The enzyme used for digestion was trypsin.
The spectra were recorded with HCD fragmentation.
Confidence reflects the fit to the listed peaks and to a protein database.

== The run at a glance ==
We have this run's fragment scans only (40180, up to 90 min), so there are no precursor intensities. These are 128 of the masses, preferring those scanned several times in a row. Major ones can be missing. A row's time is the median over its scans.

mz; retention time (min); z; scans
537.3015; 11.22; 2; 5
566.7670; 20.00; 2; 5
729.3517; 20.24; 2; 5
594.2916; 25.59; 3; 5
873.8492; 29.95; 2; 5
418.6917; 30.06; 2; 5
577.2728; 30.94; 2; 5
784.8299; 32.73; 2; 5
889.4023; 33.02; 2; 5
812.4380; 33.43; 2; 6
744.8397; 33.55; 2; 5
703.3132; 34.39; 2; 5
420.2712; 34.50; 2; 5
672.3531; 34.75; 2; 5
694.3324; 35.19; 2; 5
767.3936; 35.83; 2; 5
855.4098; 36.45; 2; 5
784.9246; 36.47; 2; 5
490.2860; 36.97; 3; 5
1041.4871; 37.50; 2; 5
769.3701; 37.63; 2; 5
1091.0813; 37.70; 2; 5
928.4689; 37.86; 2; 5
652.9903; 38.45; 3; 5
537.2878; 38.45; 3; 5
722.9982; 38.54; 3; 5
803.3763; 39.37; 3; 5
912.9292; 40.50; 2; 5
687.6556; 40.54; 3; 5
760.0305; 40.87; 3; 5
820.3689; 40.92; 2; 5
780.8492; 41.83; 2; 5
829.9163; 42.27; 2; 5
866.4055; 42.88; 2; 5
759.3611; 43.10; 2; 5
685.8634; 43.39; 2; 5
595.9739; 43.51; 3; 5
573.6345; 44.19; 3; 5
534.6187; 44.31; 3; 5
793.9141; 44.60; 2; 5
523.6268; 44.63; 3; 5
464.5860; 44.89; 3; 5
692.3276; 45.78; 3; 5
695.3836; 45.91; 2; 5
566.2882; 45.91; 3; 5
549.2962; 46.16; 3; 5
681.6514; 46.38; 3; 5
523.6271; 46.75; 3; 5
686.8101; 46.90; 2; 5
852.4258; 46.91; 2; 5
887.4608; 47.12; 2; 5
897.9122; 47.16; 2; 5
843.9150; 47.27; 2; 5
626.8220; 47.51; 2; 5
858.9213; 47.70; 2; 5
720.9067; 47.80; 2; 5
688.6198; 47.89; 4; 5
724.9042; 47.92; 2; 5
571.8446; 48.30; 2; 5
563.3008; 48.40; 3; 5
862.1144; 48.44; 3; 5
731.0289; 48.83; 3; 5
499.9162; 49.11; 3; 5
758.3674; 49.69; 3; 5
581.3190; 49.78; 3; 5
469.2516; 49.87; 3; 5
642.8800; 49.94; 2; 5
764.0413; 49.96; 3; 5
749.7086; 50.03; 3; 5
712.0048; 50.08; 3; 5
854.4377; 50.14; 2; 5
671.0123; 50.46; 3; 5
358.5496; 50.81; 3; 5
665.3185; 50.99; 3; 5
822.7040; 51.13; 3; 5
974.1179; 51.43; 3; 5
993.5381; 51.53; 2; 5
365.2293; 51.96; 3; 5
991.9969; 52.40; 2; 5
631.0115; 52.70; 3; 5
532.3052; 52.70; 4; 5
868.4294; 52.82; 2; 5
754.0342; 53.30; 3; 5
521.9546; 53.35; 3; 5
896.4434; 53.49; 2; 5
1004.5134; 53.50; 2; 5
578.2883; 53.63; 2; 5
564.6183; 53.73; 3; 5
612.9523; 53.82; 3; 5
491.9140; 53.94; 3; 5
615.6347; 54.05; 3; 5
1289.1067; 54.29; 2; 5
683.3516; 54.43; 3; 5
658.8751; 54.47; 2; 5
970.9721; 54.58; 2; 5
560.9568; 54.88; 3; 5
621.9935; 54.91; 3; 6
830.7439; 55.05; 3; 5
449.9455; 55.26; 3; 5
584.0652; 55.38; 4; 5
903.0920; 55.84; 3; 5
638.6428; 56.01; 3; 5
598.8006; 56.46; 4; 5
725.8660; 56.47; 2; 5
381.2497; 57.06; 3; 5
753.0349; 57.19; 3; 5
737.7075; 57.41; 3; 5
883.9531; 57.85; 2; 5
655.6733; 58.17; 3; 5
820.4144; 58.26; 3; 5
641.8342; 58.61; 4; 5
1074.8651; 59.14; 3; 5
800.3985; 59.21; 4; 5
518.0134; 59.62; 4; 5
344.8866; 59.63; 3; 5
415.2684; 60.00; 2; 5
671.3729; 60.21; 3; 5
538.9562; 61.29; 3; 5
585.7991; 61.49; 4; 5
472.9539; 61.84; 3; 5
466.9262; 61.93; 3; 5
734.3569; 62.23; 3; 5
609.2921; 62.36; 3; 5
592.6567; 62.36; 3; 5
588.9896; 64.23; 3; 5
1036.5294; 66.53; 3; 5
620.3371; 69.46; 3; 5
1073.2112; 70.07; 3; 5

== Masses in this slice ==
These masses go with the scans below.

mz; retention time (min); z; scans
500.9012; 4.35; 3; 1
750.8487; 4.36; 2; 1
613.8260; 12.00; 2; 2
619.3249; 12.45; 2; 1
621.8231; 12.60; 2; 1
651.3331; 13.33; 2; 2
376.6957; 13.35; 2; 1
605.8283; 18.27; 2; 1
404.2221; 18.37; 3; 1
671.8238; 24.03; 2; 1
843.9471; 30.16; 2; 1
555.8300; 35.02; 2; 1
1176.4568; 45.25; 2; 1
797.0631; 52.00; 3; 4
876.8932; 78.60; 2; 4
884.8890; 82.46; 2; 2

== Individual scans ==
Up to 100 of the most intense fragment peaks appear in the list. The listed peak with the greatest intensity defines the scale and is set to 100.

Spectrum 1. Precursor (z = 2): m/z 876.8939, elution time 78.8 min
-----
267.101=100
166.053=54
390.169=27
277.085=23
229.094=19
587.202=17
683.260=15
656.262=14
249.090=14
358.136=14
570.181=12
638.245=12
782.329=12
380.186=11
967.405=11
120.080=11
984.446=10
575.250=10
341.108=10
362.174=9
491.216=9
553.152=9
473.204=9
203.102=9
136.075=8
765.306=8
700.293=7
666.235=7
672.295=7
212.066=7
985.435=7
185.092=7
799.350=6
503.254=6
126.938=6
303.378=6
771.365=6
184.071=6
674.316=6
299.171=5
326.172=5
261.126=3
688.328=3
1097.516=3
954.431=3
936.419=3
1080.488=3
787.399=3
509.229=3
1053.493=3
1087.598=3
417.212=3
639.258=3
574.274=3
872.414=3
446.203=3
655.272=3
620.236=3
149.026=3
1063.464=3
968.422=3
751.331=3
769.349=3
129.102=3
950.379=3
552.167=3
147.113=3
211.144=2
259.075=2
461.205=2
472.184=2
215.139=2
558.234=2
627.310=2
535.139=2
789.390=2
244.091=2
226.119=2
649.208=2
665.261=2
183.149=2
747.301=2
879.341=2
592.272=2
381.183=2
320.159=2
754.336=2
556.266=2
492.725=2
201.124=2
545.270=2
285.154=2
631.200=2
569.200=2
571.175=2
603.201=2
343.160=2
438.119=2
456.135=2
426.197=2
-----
Best match: NNENDIVNAIM[+15.9949]ELTM[+15.9949], high, 99%
Peak labels:
166.053 → y1
203.102 → y2-CH4SO
212.066 → b2-NH3
215.139 → int LT
229.094 → b2
249.090 → y2-H2O
259.075 → int M[+15.9949]E-H2O
261.126 → int IM[+15.9949]
267.101 → y2
277.085 → int M[+15.9949]E
285.154 → int VNA
299.171 → int NAI
341.108 → b3-NH3
343.160 → int NDI
358.136 → b3
362.174 → y3-H2O
380.186 → y3
390.169 → int IM[+15.9949]E
461.205 → int AIM[+15.9949]E
472.184 → b4
491.216 → y4-H2O
503.254 → int IM[+15.9949]EL
509.229 → y4
569.200 → b5-H2O
570.181 → b5-NH3
587.202 → b5
638.245 → y5-H2O
656.262 → y5
672.295 → a6
683.260 → b6-NH3
700.293 → b6
751.331 → y6-H2O
769.349 → y6
771.365 → a7
782.329 → b7-NH3
799.350 → b7
936.419 → y8-H2O
954.431 → y8
967.405 → b9-NH3
984.446 → b9
1053.493 → y9
1080.488 → b10-NH3
1097.516 → b10

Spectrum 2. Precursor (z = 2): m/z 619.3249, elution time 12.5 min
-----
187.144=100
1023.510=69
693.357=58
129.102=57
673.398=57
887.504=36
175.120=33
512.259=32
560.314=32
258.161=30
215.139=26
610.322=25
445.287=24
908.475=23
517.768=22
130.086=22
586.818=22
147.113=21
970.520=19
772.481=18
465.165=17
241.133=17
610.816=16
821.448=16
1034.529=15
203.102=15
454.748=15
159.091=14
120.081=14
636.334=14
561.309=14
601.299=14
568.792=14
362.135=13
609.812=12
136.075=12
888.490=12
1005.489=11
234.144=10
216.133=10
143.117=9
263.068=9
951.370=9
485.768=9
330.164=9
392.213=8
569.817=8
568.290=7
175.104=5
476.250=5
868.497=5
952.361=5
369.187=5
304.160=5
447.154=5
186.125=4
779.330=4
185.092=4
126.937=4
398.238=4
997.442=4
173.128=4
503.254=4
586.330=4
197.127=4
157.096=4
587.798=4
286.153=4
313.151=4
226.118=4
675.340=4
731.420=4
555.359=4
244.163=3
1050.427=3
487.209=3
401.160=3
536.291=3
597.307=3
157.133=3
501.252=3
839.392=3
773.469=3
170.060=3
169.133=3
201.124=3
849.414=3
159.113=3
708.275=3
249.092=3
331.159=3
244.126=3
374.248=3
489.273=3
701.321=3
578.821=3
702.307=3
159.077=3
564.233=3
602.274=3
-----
Best match: TIDSKGPFGTSK, high, 99%
Peak labels:
120.081 → immonium F
129.102 → y1-H2O
130.086 → y1-NH3
147.113 → y1
159.077 → int GT
186.125 → int KG
187.144 → a2
197.127 → b2-H2O
215.139 → b2
216.133 → y2-H2O
234.144 → y2
313.151 → int DSK-H2O
330.164 → b3
331.159 → int DSK
392.213 → y4
454.748 → y9^2
503.254 → y10-H2O^2
512.259 → y10^2
568.792 → y11^2
610.322 → p-H2O^2
610.816 → p-NH3^2
636.334 → y6
675.340 → y7-H2O
693.357 → y7
821.448 → y8
908.475 → y9
1005.489 → y10-H2O
1023.510 → y10

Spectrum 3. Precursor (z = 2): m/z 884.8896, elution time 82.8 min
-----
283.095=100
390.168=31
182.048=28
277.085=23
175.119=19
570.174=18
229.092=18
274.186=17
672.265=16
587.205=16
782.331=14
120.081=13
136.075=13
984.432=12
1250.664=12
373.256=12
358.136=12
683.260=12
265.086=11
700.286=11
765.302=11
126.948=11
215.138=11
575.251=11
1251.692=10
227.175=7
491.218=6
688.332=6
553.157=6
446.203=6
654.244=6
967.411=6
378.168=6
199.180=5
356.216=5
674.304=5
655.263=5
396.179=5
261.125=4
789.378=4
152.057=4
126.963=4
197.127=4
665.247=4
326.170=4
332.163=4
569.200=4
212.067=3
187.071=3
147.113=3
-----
Against scan 1, this peptide measures about 15.99 Da heavier. The peaks in common include that scan's b2, b3, b5, b6 and b9. Shifted by that mass: scan 1's y1 to 182.048, y2 to 283.095, y3 to 396.179, y5 to 672.265.
Best match: NNENDIVNAIM[+15.9949]ELTM[+31.9898], fairly high, 90%
Peak labels:
182.048 → y1
197.127 → int LT-H2O
212.067 → b2-NH3
215.138 → int LT
229.092 → b2
261.125 → int IM[+15.9949]
265.086 → y2-H2O
277.085 → int M[+15.9949]E
283.095 → y2
332.163 → int AIM[+15.9949]
358.136 → b3
378.168 → y3-H2O
390.168 → int IM[+15.9949]E
396.179 → y3
446.203 → int NAIM[+15.9949]
491.218 → int M[+15.9949]ELT
569.200 → b5-H2O
570.174 → b5-NH3
587.205 → b5
654.244 → y5-H2O
672.265 → y5
683.260 → b6-NH3
700.286 → b6
782.331 → b7-NH3
967.411 → b9-NH3
984.432 → b9

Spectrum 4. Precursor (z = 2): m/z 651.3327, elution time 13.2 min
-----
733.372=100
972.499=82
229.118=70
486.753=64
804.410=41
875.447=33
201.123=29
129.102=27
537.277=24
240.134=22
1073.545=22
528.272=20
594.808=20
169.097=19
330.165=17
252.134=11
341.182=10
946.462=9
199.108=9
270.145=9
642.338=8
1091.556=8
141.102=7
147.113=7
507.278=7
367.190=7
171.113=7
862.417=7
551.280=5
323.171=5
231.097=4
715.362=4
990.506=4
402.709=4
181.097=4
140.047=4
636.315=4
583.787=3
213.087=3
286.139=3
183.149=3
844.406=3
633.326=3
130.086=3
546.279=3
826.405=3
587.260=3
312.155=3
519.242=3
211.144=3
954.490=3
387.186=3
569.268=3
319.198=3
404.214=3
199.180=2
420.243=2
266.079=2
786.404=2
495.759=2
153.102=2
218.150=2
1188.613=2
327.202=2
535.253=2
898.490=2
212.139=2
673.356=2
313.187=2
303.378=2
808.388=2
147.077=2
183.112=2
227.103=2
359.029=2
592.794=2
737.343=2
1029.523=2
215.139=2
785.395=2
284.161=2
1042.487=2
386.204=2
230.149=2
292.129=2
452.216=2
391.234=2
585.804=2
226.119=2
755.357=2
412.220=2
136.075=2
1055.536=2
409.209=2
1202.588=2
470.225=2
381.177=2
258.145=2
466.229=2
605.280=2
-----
Best match: VETPAAPESTTAK, high, 99%
Peak labels:
129.102 → y1-H2O
130.086 → y1-NH3
141.102 → int PA-CO
147.113 → y1
169.097 → int PA
171.113 → int TP-CO
181.097 → int TP-H2O
199.108 → int TP
201.123 → a2
213.087 → int ET-H2O
218.150 → y2
227.103 → int PE
229.118 → b2
231.097 → int ET
240.134 → int PAA
252.134 → int TPA-H2O
270.145 → int TPA
312.155 → b3-H2O
319.198 → y3
330.165 → b3
341.182 → int TPAA
367.190 → y7^2
402.709 → y8^2
409.209 → b4-H2O
420.243 → y4
466.229 → int PAAPE
486.753 → y10^2
507.278 → y5
528.272 → y11-H2O^2
537.277 → y11^2
551.280 → b6-H2O
592.794 → y12-H2O^2
636.315 → y6
715.362 → y7-H2O
733.372 → y7
786.404 → y8-H2O
804.410 → y8
875.447 → y9
954.490 → y10-H2O
972.499 → y10
1055.536 → y11-H2O
1073.545 → y11
1202.588 → y12

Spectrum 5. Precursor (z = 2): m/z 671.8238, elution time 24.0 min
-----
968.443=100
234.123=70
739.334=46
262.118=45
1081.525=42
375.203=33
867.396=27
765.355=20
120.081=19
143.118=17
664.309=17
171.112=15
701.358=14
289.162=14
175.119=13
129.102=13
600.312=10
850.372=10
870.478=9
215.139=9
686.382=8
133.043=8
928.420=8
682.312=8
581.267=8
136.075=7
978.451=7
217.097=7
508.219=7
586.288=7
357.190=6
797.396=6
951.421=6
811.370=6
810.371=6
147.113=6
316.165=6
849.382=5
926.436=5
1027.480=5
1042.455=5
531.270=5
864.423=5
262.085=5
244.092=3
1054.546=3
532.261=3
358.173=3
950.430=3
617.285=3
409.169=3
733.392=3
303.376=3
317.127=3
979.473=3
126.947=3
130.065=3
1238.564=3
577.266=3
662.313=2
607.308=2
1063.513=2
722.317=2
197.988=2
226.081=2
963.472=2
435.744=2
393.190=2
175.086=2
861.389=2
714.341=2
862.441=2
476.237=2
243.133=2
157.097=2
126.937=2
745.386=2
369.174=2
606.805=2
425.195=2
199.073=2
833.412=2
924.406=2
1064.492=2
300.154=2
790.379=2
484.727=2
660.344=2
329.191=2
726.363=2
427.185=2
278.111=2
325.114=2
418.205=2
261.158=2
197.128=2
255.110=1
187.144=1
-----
Best match: NFITQGTYENR, high, 99%
Peak labels:
120.081 → immonium F
136.075 → immonium Y
175.119 → y1
187.144 → int IT-CO
197.128 → int IT-H2O
215.139 → int IT
226.081 → int EN-H2O
234.123 → a2
244.092 → int EN
261.158 → int FI
262.118 → b2
289.162 → y2
357.190 → b3-H2O
358.173 → b3-NH3
375.203 → b3
418.205 → y3
425.195 → y7-H2O^2
484.727 → y8^2
532.261 → y9-H2O^2
581.267 → y4
664.309 → y5-H2O
682.312 → y5
722.317 → y6-NH3
739.334 → y6
849.382 → y7-H2O
850.372 → y7-NH3
867.396 → y7
950.430 → y8-H2O
951.421 → y8-NH3
968.443 → y8
1063.513 → y9-H2O
1064.492 → y9-NH3
1081.525 → y9

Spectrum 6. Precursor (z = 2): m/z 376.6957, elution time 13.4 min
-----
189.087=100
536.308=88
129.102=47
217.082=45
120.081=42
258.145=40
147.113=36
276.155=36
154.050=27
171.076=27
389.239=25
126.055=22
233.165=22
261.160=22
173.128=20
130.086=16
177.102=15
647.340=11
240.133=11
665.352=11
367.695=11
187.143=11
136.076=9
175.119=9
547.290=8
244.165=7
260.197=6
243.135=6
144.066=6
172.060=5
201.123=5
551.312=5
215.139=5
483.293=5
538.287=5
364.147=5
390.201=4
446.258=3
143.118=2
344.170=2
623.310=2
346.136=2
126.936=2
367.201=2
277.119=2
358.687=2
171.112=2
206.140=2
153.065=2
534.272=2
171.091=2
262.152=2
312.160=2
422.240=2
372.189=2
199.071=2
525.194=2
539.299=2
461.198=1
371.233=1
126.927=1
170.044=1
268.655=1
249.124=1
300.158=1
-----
Best match: SEFLVAS, medium, 70%; alternatively other, very low, 30%
Peak labels:
120.081 → immonium F
143.118 → int VA-CO
171.112 → int VA
189.087 → a2
199.071 → b2-H2O
217.082 → b2
233.165 → int FL-CO
249.124 → int EF-CO
258.145 → y3-H2O
261.160 → int FL
276.155 → y3
277.119 → int EF
346.136 → b3-H2O
364.147 → b3
371.233 → y4-H2O
372.189 → int EFL-H2O
389.239 → y4
390.201 → int EFL
536.308 → y5
647.340 → b6
665.352 → y6

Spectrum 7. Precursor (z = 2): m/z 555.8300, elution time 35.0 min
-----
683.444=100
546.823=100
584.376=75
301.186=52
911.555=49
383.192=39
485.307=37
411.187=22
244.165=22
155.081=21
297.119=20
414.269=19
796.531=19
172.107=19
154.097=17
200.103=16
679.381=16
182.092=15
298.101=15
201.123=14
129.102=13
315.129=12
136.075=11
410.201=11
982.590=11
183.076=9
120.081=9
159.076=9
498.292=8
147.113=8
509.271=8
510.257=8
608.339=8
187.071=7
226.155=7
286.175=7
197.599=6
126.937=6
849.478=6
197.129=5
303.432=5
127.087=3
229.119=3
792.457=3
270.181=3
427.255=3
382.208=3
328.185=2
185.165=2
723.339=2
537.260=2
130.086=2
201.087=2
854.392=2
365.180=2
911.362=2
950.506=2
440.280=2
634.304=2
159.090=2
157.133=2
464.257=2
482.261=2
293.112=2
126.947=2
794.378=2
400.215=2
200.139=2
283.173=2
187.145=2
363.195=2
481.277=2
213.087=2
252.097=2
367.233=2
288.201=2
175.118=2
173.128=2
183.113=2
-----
Best match: QADIVVAIGPK, high, 99%
Peak labels:
127.087 → int GP-CO
129.102 → y1-H2O
130.086 → y1-NH3
147.113 → y1
155.081 → int GP
159.076 → int AD-CO
172.107 → a2
182.092 → b2-H2O
183.076 → b2-NH3
187.071 → int AD
200.103 → b2
201.123 → int DI-CO
226.155 → y2-H2O
229.119 → int DI
244.165 → y2
270.181 → int VVA
283.173 → y3-H2O
297.119 → b3-H2O
298.101 → b3-NH3
301.186 → y3
315.129 → b3
328.185 → int DIV
410.201 → b4-H2O
411.187 → b4-NH3
414.269 → y4
427.255 → int DIVV
485.307 → y5
509.271 → b5-H2O
510.257 → b5-NH3
546.823 → p-H2O^2
584.376 → y6
608.339 → b6-H2O
679.381 → b7-H2O
683.444 → y7
792.457 → b8-H2O
796.531 → y8
849.478 → b9-H2O
911.555 → y9
982.590 → y10

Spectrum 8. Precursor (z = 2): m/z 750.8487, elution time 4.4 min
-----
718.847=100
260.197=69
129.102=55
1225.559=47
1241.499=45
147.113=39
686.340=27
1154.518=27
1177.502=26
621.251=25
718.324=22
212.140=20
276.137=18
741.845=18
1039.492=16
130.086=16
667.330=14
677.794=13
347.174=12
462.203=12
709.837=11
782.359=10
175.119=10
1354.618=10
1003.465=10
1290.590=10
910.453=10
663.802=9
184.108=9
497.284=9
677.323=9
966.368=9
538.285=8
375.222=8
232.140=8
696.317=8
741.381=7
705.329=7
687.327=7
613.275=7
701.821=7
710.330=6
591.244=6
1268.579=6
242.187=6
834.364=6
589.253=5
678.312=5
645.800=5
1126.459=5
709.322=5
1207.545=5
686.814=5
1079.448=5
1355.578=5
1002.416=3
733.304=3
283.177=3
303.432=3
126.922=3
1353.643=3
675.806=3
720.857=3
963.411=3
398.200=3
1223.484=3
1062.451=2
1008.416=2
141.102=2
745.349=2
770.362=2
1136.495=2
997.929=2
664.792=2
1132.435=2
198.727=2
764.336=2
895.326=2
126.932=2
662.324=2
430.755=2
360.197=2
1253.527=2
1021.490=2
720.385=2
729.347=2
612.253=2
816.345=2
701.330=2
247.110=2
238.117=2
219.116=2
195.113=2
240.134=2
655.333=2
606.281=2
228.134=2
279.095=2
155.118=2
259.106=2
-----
Best match: M[+15.9949]KADEKDEYDIK, high, 99%
Peak labels:
129.102 → y1-H2O
130.086 → y1-NH3
147.113 → y1
212.140 → b2-CH4SO
242.187 → y2-H2O
260.197 → y2
276.137 → b2
279.095 → int YD
283.177 → b3-CH4SO
347.174 → b3
375.222 → y3
398.200 → b4-CH4SO
462.203 → b4
538.285 → y4
591.244 → b5
612.253 → b10-H2O^2
613.275 → y10^2
621.251 → b10^2
667.330 → y5
677.323 → y11^2
677.794 → b11^2
701.330 → b6-H2O
718.847 → p-CH4SO^2
741.845 → p-H2O^2
764.336 → y6-H2O
770.362 → b7-CH4SO
782.359 → y6
816.345 → b7-H2O
834.364 → b7
910.453 → y7
963.411 → b8
1021.490 → y8-H2O
1039.492 → y8
1126.459 → b9
1136.495 → y9-H2O
1154.518 → y9
1177.502 → b10-CH4SO
1207.545 → y10-H2O
1223.484 → b10-H2O
1225.559 → y10
1241.499 → b10
1290.590 → b11-CH4SO
1353.643 → y11

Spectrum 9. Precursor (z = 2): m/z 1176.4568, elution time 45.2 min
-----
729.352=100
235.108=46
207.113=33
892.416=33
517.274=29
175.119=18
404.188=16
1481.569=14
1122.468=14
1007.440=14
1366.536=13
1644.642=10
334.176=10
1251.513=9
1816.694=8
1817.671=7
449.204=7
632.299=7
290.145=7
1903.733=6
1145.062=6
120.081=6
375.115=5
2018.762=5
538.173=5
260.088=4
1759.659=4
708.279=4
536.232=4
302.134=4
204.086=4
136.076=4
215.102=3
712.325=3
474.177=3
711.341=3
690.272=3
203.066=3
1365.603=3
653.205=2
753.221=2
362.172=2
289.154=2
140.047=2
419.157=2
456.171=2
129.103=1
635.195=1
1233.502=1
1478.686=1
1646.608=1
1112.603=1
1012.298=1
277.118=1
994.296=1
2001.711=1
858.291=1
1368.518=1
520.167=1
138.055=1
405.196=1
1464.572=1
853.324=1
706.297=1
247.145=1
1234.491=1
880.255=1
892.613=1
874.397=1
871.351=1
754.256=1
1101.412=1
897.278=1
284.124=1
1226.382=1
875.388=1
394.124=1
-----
Best match: SFVDSGDYDDEDDYPDLNDR, high, 99%
Peak labels:
120.081 → immonium F
136.076 → immonium Y
175.119 → y1
203.066 → int DS
207.113 → a2
215.102 → int VD
235.108 → b2
247.145 → int FV
260.088 → int DSG
284.124 → int VDS-H2O
290.145 → y2
302.134 → int VDS
334.176 → b3
362.172 → int FVD
375.115 → int DSGD
394.124 → int DYD
404.188 → y3
449.204 → b4
517.274 → y4
536.232 → b5
632.299 → y5
690.272 → b7-H2O
708.279 → b7
711.341 → y6-H2O
712.325 → y6-NH3
729.352 → y6
853.324 → b8-H2O
871.351 → b8
874.397 → y7-H2O
875.388 → y7-NH3
892.416 → y7
1007.440 → y8
1101.412 → b10
1122.468 → y9
1233.502 → y10-H2O
1234.491 → y10-NH3
1251.513 → y10
1366.536 → y11
1481.569 → y12
1644.642 → y13
1759.659 → y14
1816.694 → y15
1903.733 → y16
2001.711 → y17-NH3
2018.762 → y17

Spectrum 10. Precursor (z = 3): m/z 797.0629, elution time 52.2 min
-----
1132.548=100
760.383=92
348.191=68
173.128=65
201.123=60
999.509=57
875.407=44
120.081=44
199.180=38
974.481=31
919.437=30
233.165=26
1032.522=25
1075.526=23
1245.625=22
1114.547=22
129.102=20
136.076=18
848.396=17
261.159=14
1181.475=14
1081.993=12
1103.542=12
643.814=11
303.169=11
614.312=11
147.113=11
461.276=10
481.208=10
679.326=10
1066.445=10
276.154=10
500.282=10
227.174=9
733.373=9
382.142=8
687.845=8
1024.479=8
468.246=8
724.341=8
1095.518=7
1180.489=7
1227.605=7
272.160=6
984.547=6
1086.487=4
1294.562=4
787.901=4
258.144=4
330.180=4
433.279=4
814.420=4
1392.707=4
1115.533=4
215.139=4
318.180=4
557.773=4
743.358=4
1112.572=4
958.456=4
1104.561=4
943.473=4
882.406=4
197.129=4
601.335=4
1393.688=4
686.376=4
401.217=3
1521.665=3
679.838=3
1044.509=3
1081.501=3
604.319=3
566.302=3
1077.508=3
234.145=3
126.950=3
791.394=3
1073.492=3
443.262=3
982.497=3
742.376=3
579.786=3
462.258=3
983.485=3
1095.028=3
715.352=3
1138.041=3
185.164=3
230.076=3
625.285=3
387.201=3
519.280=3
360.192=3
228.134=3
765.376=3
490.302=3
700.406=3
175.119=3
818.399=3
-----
Best match: SLEDKLQETNQALADEEEKAK, high, 99%
Peak labels:
129.102 → y1-H2O
147.113 → y1
173.128 → a2
201.123 → b2
579.786 → b10^2
643.814 → b11^2
679.326 → b12^2
686.376 → b6
715.352 → y6-H2O
733.373 → y6
791.394 → p-NH3^3
814.420 → b7
848.396 → y7
919.437 → y8
943.473 → b8
1032.522 → y9
1044.509 → b9
1077.508 → b19-H2O^2
1095.028 → y19^2
1103.542 → y10

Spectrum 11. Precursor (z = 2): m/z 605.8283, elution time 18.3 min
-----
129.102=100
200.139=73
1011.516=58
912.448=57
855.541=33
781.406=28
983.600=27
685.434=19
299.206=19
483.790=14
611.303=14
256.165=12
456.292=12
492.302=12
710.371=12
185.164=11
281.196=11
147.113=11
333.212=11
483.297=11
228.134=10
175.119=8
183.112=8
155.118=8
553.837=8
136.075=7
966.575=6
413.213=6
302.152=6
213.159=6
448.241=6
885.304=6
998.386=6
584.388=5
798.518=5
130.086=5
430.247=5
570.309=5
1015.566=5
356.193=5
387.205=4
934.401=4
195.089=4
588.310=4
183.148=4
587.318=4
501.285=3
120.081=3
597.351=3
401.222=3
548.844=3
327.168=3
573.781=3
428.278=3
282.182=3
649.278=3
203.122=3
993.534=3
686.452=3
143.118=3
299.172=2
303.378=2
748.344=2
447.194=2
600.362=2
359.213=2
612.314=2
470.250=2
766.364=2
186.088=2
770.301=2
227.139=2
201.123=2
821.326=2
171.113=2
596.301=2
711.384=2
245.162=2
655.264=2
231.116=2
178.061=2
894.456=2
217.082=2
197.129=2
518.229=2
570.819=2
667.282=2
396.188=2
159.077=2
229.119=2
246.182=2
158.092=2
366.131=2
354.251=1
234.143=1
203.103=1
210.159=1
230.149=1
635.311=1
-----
Best match: AKVMAVYDSVK, high, 99%
Peak labels:
129.102 → y1-H2O
130.086 → y1-NH3
136.075 → immonium Y
143.118 → int AV-CO
147.113 → y1
171.113 → int AV
183.112 → b2-NH3
200.139 → b2
203.122 → int VM-CO
231.116 → int VM
246.182 → y2
281.196 → b3-H2O
282.182 → b3-NH3
299.206 → b3
302.152 → int VMA
333.212 → y3
359.213 → int KVM
366.131 → int YDS
401.222 → int VMAV
430.247 → b4
448.241 → y4
501.285 → b5
570.309 → y10^2
611.303 → y5
710.371 → y6
781.406 → y7
912.448 → y8
1011.516 → y9

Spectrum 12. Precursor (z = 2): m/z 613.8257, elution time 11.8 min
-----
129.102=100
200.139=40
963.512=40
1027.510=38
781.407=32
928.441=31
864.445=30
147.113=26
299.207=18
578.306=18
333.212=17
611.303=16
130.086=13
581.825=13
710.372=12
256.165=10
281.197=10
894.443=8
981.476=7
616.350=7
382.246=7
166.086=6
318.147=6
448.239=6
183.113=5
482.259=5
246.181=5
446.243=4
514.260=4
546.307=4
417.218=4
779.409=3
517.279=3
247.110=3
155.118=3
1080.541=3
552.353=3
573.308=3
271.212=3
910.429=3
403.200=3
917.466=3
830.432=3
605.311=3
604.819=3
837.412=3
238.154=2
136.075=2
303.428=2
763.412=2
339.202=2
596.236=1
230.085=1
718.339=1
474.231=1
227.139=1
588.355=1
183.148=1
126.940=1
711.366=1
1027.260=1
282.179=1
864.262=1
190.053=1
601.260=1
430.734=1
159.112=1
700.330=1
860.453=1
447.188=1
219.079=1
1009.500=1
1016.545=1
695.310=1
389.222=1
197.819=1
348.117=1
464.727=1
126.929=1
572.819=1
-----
Relative to scan 11, the neutral mass is about 15.99 Da heavier. Shared peaks include scan 11's b3, y1, y2, y3, y4, y5, y6 and y7. Shifted by that mass, divided by the ion's charge: scan 11's b4 to 446.243, b5 to 517.279, y8 to 928.441, y9 to 1027.510, y10^2 to 578.306.
Best match: AKVM[+15.9949]AVYDSVK, high, 99%
Peak labels:
129.102 → y1-H2O
130.086 → y1-NH3
136.075 → immonium Y
147.113 → y1
183.113 → b2-NH3
200.139 → b2
219.079 → int M[+15.9949]A
246.181 → y2
247.110 → int VM[+15.9949]
271.212 → a3
281.197 → b3-H2O
282.179 → b3-NH3
299.207 → b3
318.147 → int VM[+15.9949]A
333.212 → y3
382.246 → b4-CH4SO
417.218 → int VM[+15.9949]AV
446.243 → b4
448.239 → y4
464.727 → y8^2
482.259 → y9-CH4SO^2
514.260 → y9^2
517.279 → b5
546.307 → y10-CH4SO^2
552.353 → b6-CH4SO
578.306 → y10^2
581.825 → p-CH4SO^2
588.355 → a6
604.819 → p-H2O^2
605.311 → p-NH3^2
611.303 → y5
616.350 → b6
710.372 → y6
779.409 → b7
781.407 → y7
864.445 → y8-CH4SO
894.443 → b8
910.429 → y8-H2O
917.466 → b9-CH4SO
928.441 → y8
963.512 → y9-CH4SO
981.476 → b9
1009.500 → y9-H2O
1016.545 → b10-CH4SO
1027.510 → y9
1080.541 → b10

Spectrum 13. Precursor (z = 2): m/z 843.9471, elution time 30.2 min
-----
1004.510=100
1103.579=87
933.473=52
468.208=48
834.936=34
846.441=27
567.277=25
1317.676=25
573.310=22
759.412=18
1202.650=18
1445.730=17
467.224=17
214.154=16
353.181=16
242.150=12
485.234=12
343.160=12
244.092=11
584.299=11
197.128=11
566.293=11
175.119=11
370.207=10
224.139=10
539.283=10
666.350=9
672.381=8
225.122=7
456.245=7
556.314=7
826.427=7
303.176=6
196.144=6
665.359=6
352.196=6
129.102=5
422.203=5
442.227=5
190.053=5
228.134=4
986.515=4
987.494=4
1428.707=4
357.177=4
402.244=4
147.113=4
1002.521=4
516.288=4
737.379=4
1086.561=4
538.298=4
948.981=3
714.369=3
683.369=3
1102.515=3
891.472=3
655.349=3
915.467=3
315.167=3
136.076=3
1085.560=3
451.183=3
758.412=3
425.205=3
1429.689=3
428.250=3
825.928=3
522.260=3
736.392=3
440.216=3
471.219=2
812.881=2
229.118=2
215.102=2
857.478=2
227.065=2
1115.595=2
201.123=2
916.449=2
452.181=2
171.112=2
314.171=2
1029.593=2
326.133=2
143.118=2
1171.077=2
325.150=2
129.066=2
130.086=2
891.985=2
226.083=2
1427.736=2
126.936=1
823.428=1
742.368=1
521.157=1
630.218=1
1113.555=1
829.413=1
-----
Best match: QLQDVVASSSVGNVQR, fairly high, 90%
Peak labels:
143.118 → int VA-CO
171.112 → int VA
175.119 → y1
214.154 → a2
215.102 → int DV
224.139 → b2-H2O
225.122 → b2-NH3
228.134 → int VQ
242.150 → b2
244.092 → int QD
303.176 → y2
314.171 → int DVV
343.160 → int QDV
352.196 → b3-H2O
353.181 → b3-NH3
357.177 → int LQD
370.207 → b3
402.244 → y3
442.227 → int QDVV
456.245 → int LQDV
467.224 → b4-H2O
468.208 → b4-NH3
485.234 → b4
516.288 → y4
566.293 → b5-H2O
567.277 → b5-NH3
573.310 → y5
584.299 → b5
655.349 → y6-NH3
665.359 → b6-H2O
666.350 → b6-NH3
672.381 → y6
683.369 → b6
714.369 → y14-H2O^2
736.392 → b7-H2O
737.379 → b7-NH3
759.412 → y7
823.428 → b8-H2O
829.413 → y8-NH3
834.936 → p-H2O^2
846.441 → y8
915.467 → y9-H2O
916.449 → y9-NH3
933.473 → y9
1004.510 → y10
1085.560 → y11-H2O
1086.561 → y11-NH3
1103.579 → y11
1202.650 → y12
1317.676 → y13
1428.707 → y14-NH3
1445.730 → y14

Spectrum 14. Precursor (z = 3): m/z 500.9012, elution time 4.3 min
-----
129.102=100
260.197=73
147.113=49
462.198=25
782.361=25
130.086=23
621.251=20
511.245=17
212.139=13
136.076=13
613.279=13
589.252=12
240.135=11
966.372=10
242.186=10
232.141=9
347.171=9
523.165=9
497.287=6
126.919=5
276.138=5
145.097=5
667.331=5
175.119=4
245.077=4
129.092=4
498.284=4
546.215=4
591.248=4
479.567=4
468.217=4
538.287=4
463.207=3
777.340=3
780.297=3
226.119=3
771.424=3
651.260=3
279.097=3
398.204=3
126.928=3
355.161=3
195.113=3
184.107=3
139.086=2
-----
The same neutral mass as scan 8, in a different charge state and at about the same time. Recurring here: scan 8's b5, b10^2, y1, y2, y4, y5, y6 and y10^2.
Best match: M[+15.9949]KADEKDEYDIK, high, 99%
Peak labels:
129.102 → y1-H2O
130.086 → y1-NH3
136.076 → immonium Y
147.113 → y1
212.139 → b2-CH4SO
242.186 → y2-H2O
245.077 → int DE
260.197 → y2
276.138 → b2
279.097 → int YD
347.171 → b3
398.204 → b4-CH4SO
462.198 → b4
479.567 → p-CH4SO^3
511.245 → y8-H2O^2
523.165 → int DEYD
538.287 → y4
591.248 → b5
613.279 → y10^2
621.251 → b10^2
667.331 → y5
782.361 → y6

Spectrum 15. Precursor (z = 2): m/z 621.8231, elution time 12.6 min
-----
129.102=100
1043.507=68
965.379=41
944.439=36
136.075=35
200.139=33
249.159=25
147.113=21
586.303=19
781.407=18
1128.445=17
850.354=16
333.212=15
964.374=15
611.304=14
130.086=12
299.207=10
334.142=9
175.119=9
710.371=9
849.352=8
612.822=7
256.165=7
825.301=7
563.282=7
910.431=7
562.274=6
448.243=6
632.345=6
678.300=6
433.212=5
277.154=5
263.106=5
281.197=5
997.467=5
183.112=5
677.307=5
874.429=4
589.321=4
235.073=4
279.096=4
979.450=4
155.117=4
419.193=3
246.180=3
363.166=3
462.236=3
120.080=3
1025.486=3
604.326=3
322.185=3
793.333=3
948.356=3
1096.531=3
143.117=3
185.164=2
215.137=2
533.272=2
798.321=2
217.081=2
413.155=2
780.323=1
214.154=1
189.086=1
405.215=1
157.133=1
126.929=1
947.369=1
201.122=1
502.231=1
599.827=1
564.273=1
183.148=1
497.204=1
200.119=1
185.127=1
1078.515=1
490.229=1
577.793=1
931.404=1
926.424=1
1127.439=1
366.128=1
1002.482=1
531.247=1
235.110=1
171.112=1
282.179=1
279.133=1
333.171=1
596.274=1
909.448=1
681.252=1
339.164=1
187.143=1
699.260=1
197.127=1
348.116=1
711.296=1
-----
Relative to scan 11, the neutral mass is about 31.99 Da heavier. Recurring here: that scan's b3, y1, y2, y3, y4, y5, y6 and y7. Shifted by that mass, divided by the ion's charge: that scan's b4 to 462.236, b5 to 533.272, y8 to 944.439, y9 to 1043.507, y10^2 to 586.303.
Best match: AKVM[+31.9898]AVYDSVK, fairly high, 90%
Peak labels:
129.102 → y1-H2O
130.086 → y1-NH3
136.075 → immonium Y
143.117 → int AV-CO
147.113 → y1
171.112 → int AV
183.112 → b2-NH3
200.139 → b2
235.073 → int M[+31.9898]A
235.110 → int VM[+31.9898]-CO
246.180 → y2
263.106 → int VM[+31.9898]
279.096 → int YD
281.197 → b3-H2O
282.179 → b3-NH3
299.207 → b3
333.212 → y3
334.142 → int VM[+31.9898]A
348.116 → int YDS-H2O
366.128 → int YDS
433.212 → int VM[+31.9898]AV
448.243 → y4
462.236 → b4
490.229 → b9-H2O^2
497.204 → int M[+31.9898]AVY
533.272 → b5
577.793 → y10-NH3^2
586.303 → y10^2
611.304 → y5
612.822 → p-H2O^2
632.345 → b6
710.371 → y6
781.407 → y7
910.431 → b8
926.424 → y8-H2O
944.439 → y8
979.450 → b9-H2O
997.467 → b9
1025.486 → y9-H2O
1043.507 → y9
1078.515 → b10-H2O
1096.531 → b10

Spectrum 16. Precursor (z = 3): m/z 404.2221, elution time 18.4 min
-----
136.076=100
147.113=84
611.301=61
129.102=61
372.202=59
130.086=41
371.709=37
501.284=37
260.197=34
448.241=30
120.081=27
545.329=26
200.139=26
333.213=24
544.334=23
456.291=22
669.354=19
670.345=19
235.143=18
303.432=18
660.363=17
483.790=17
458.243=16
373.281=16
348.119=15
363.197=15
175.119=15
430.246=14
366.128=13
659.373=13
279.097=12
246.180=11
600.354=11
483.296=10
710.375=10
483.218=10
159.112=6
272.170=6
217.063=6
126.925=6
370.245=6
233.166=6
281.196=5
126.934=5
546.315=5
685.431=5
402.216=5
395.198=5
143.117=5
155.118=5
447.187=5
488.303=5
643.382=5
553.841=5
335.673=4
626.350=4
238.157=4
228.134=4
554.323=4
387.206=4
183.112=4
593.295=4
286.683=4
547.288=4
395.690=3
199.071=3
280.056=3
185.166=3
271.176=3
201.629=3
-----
Same neutral mass as scan 11, at another charge and at about the same time. Shared peaks include scan 11's b4, b5, y1, y2, y3, y4, y5 and y6.
Best match: AKVMAVYDSVK, high, 99%
Peak labels:
129.102 → y1-H2O
130.086 → y1-NH3
136.076 → immonium Y
147.113 → y1
183.112 → b2-NH3
200.139 → b2
246.180 → y2
279.097 → int YD
281.196 → b3-H2O
333.213 → y3
348.119 → int YDS-H2O
366.128 → int YDS
430.246 → b4
448.241 → y4
501.284 → b5
593.295 → y5-H2O
600.354 → b6
611.301 → y5
710.375 → y6

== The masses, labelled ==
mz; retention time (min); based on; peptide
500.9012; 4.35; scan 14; M[+15.9949]KADEKDEYDIK
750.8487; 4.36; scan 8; M[+15.9949]KADEKDEYDIK
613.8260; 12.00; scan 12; AKVM[+15.9949]AVYDSVK
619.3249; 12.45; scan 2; TIDSKGPFGTSK
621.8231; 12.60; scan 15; AKVM[+31.9898]AVYDSVK
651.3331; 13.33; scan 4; VETPAAPESTTAK
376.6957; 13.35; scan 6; SEFLVAS (uncertain)
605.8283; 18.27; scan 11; AKVMAVYDSVK
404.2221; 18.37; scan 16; AKVMAVYDSVK
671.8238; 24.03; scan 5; NFITQGTYENR
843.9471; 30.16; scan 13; QLQDVVASSSVGNVQR
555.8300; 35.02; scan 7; QADIVVAIGPK
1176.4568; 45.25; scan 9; SFVDSGDYDDEDDYPDLNDR
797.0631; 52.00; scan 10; SLEDKLQETNQALADEEEKAK
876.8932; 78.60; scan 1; NNENDIVNAIM[+15.9949]ELTM[+15.9949]
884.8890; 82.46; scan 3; NNENDIVNAIM[+15.9949]ELTM[+31.9898]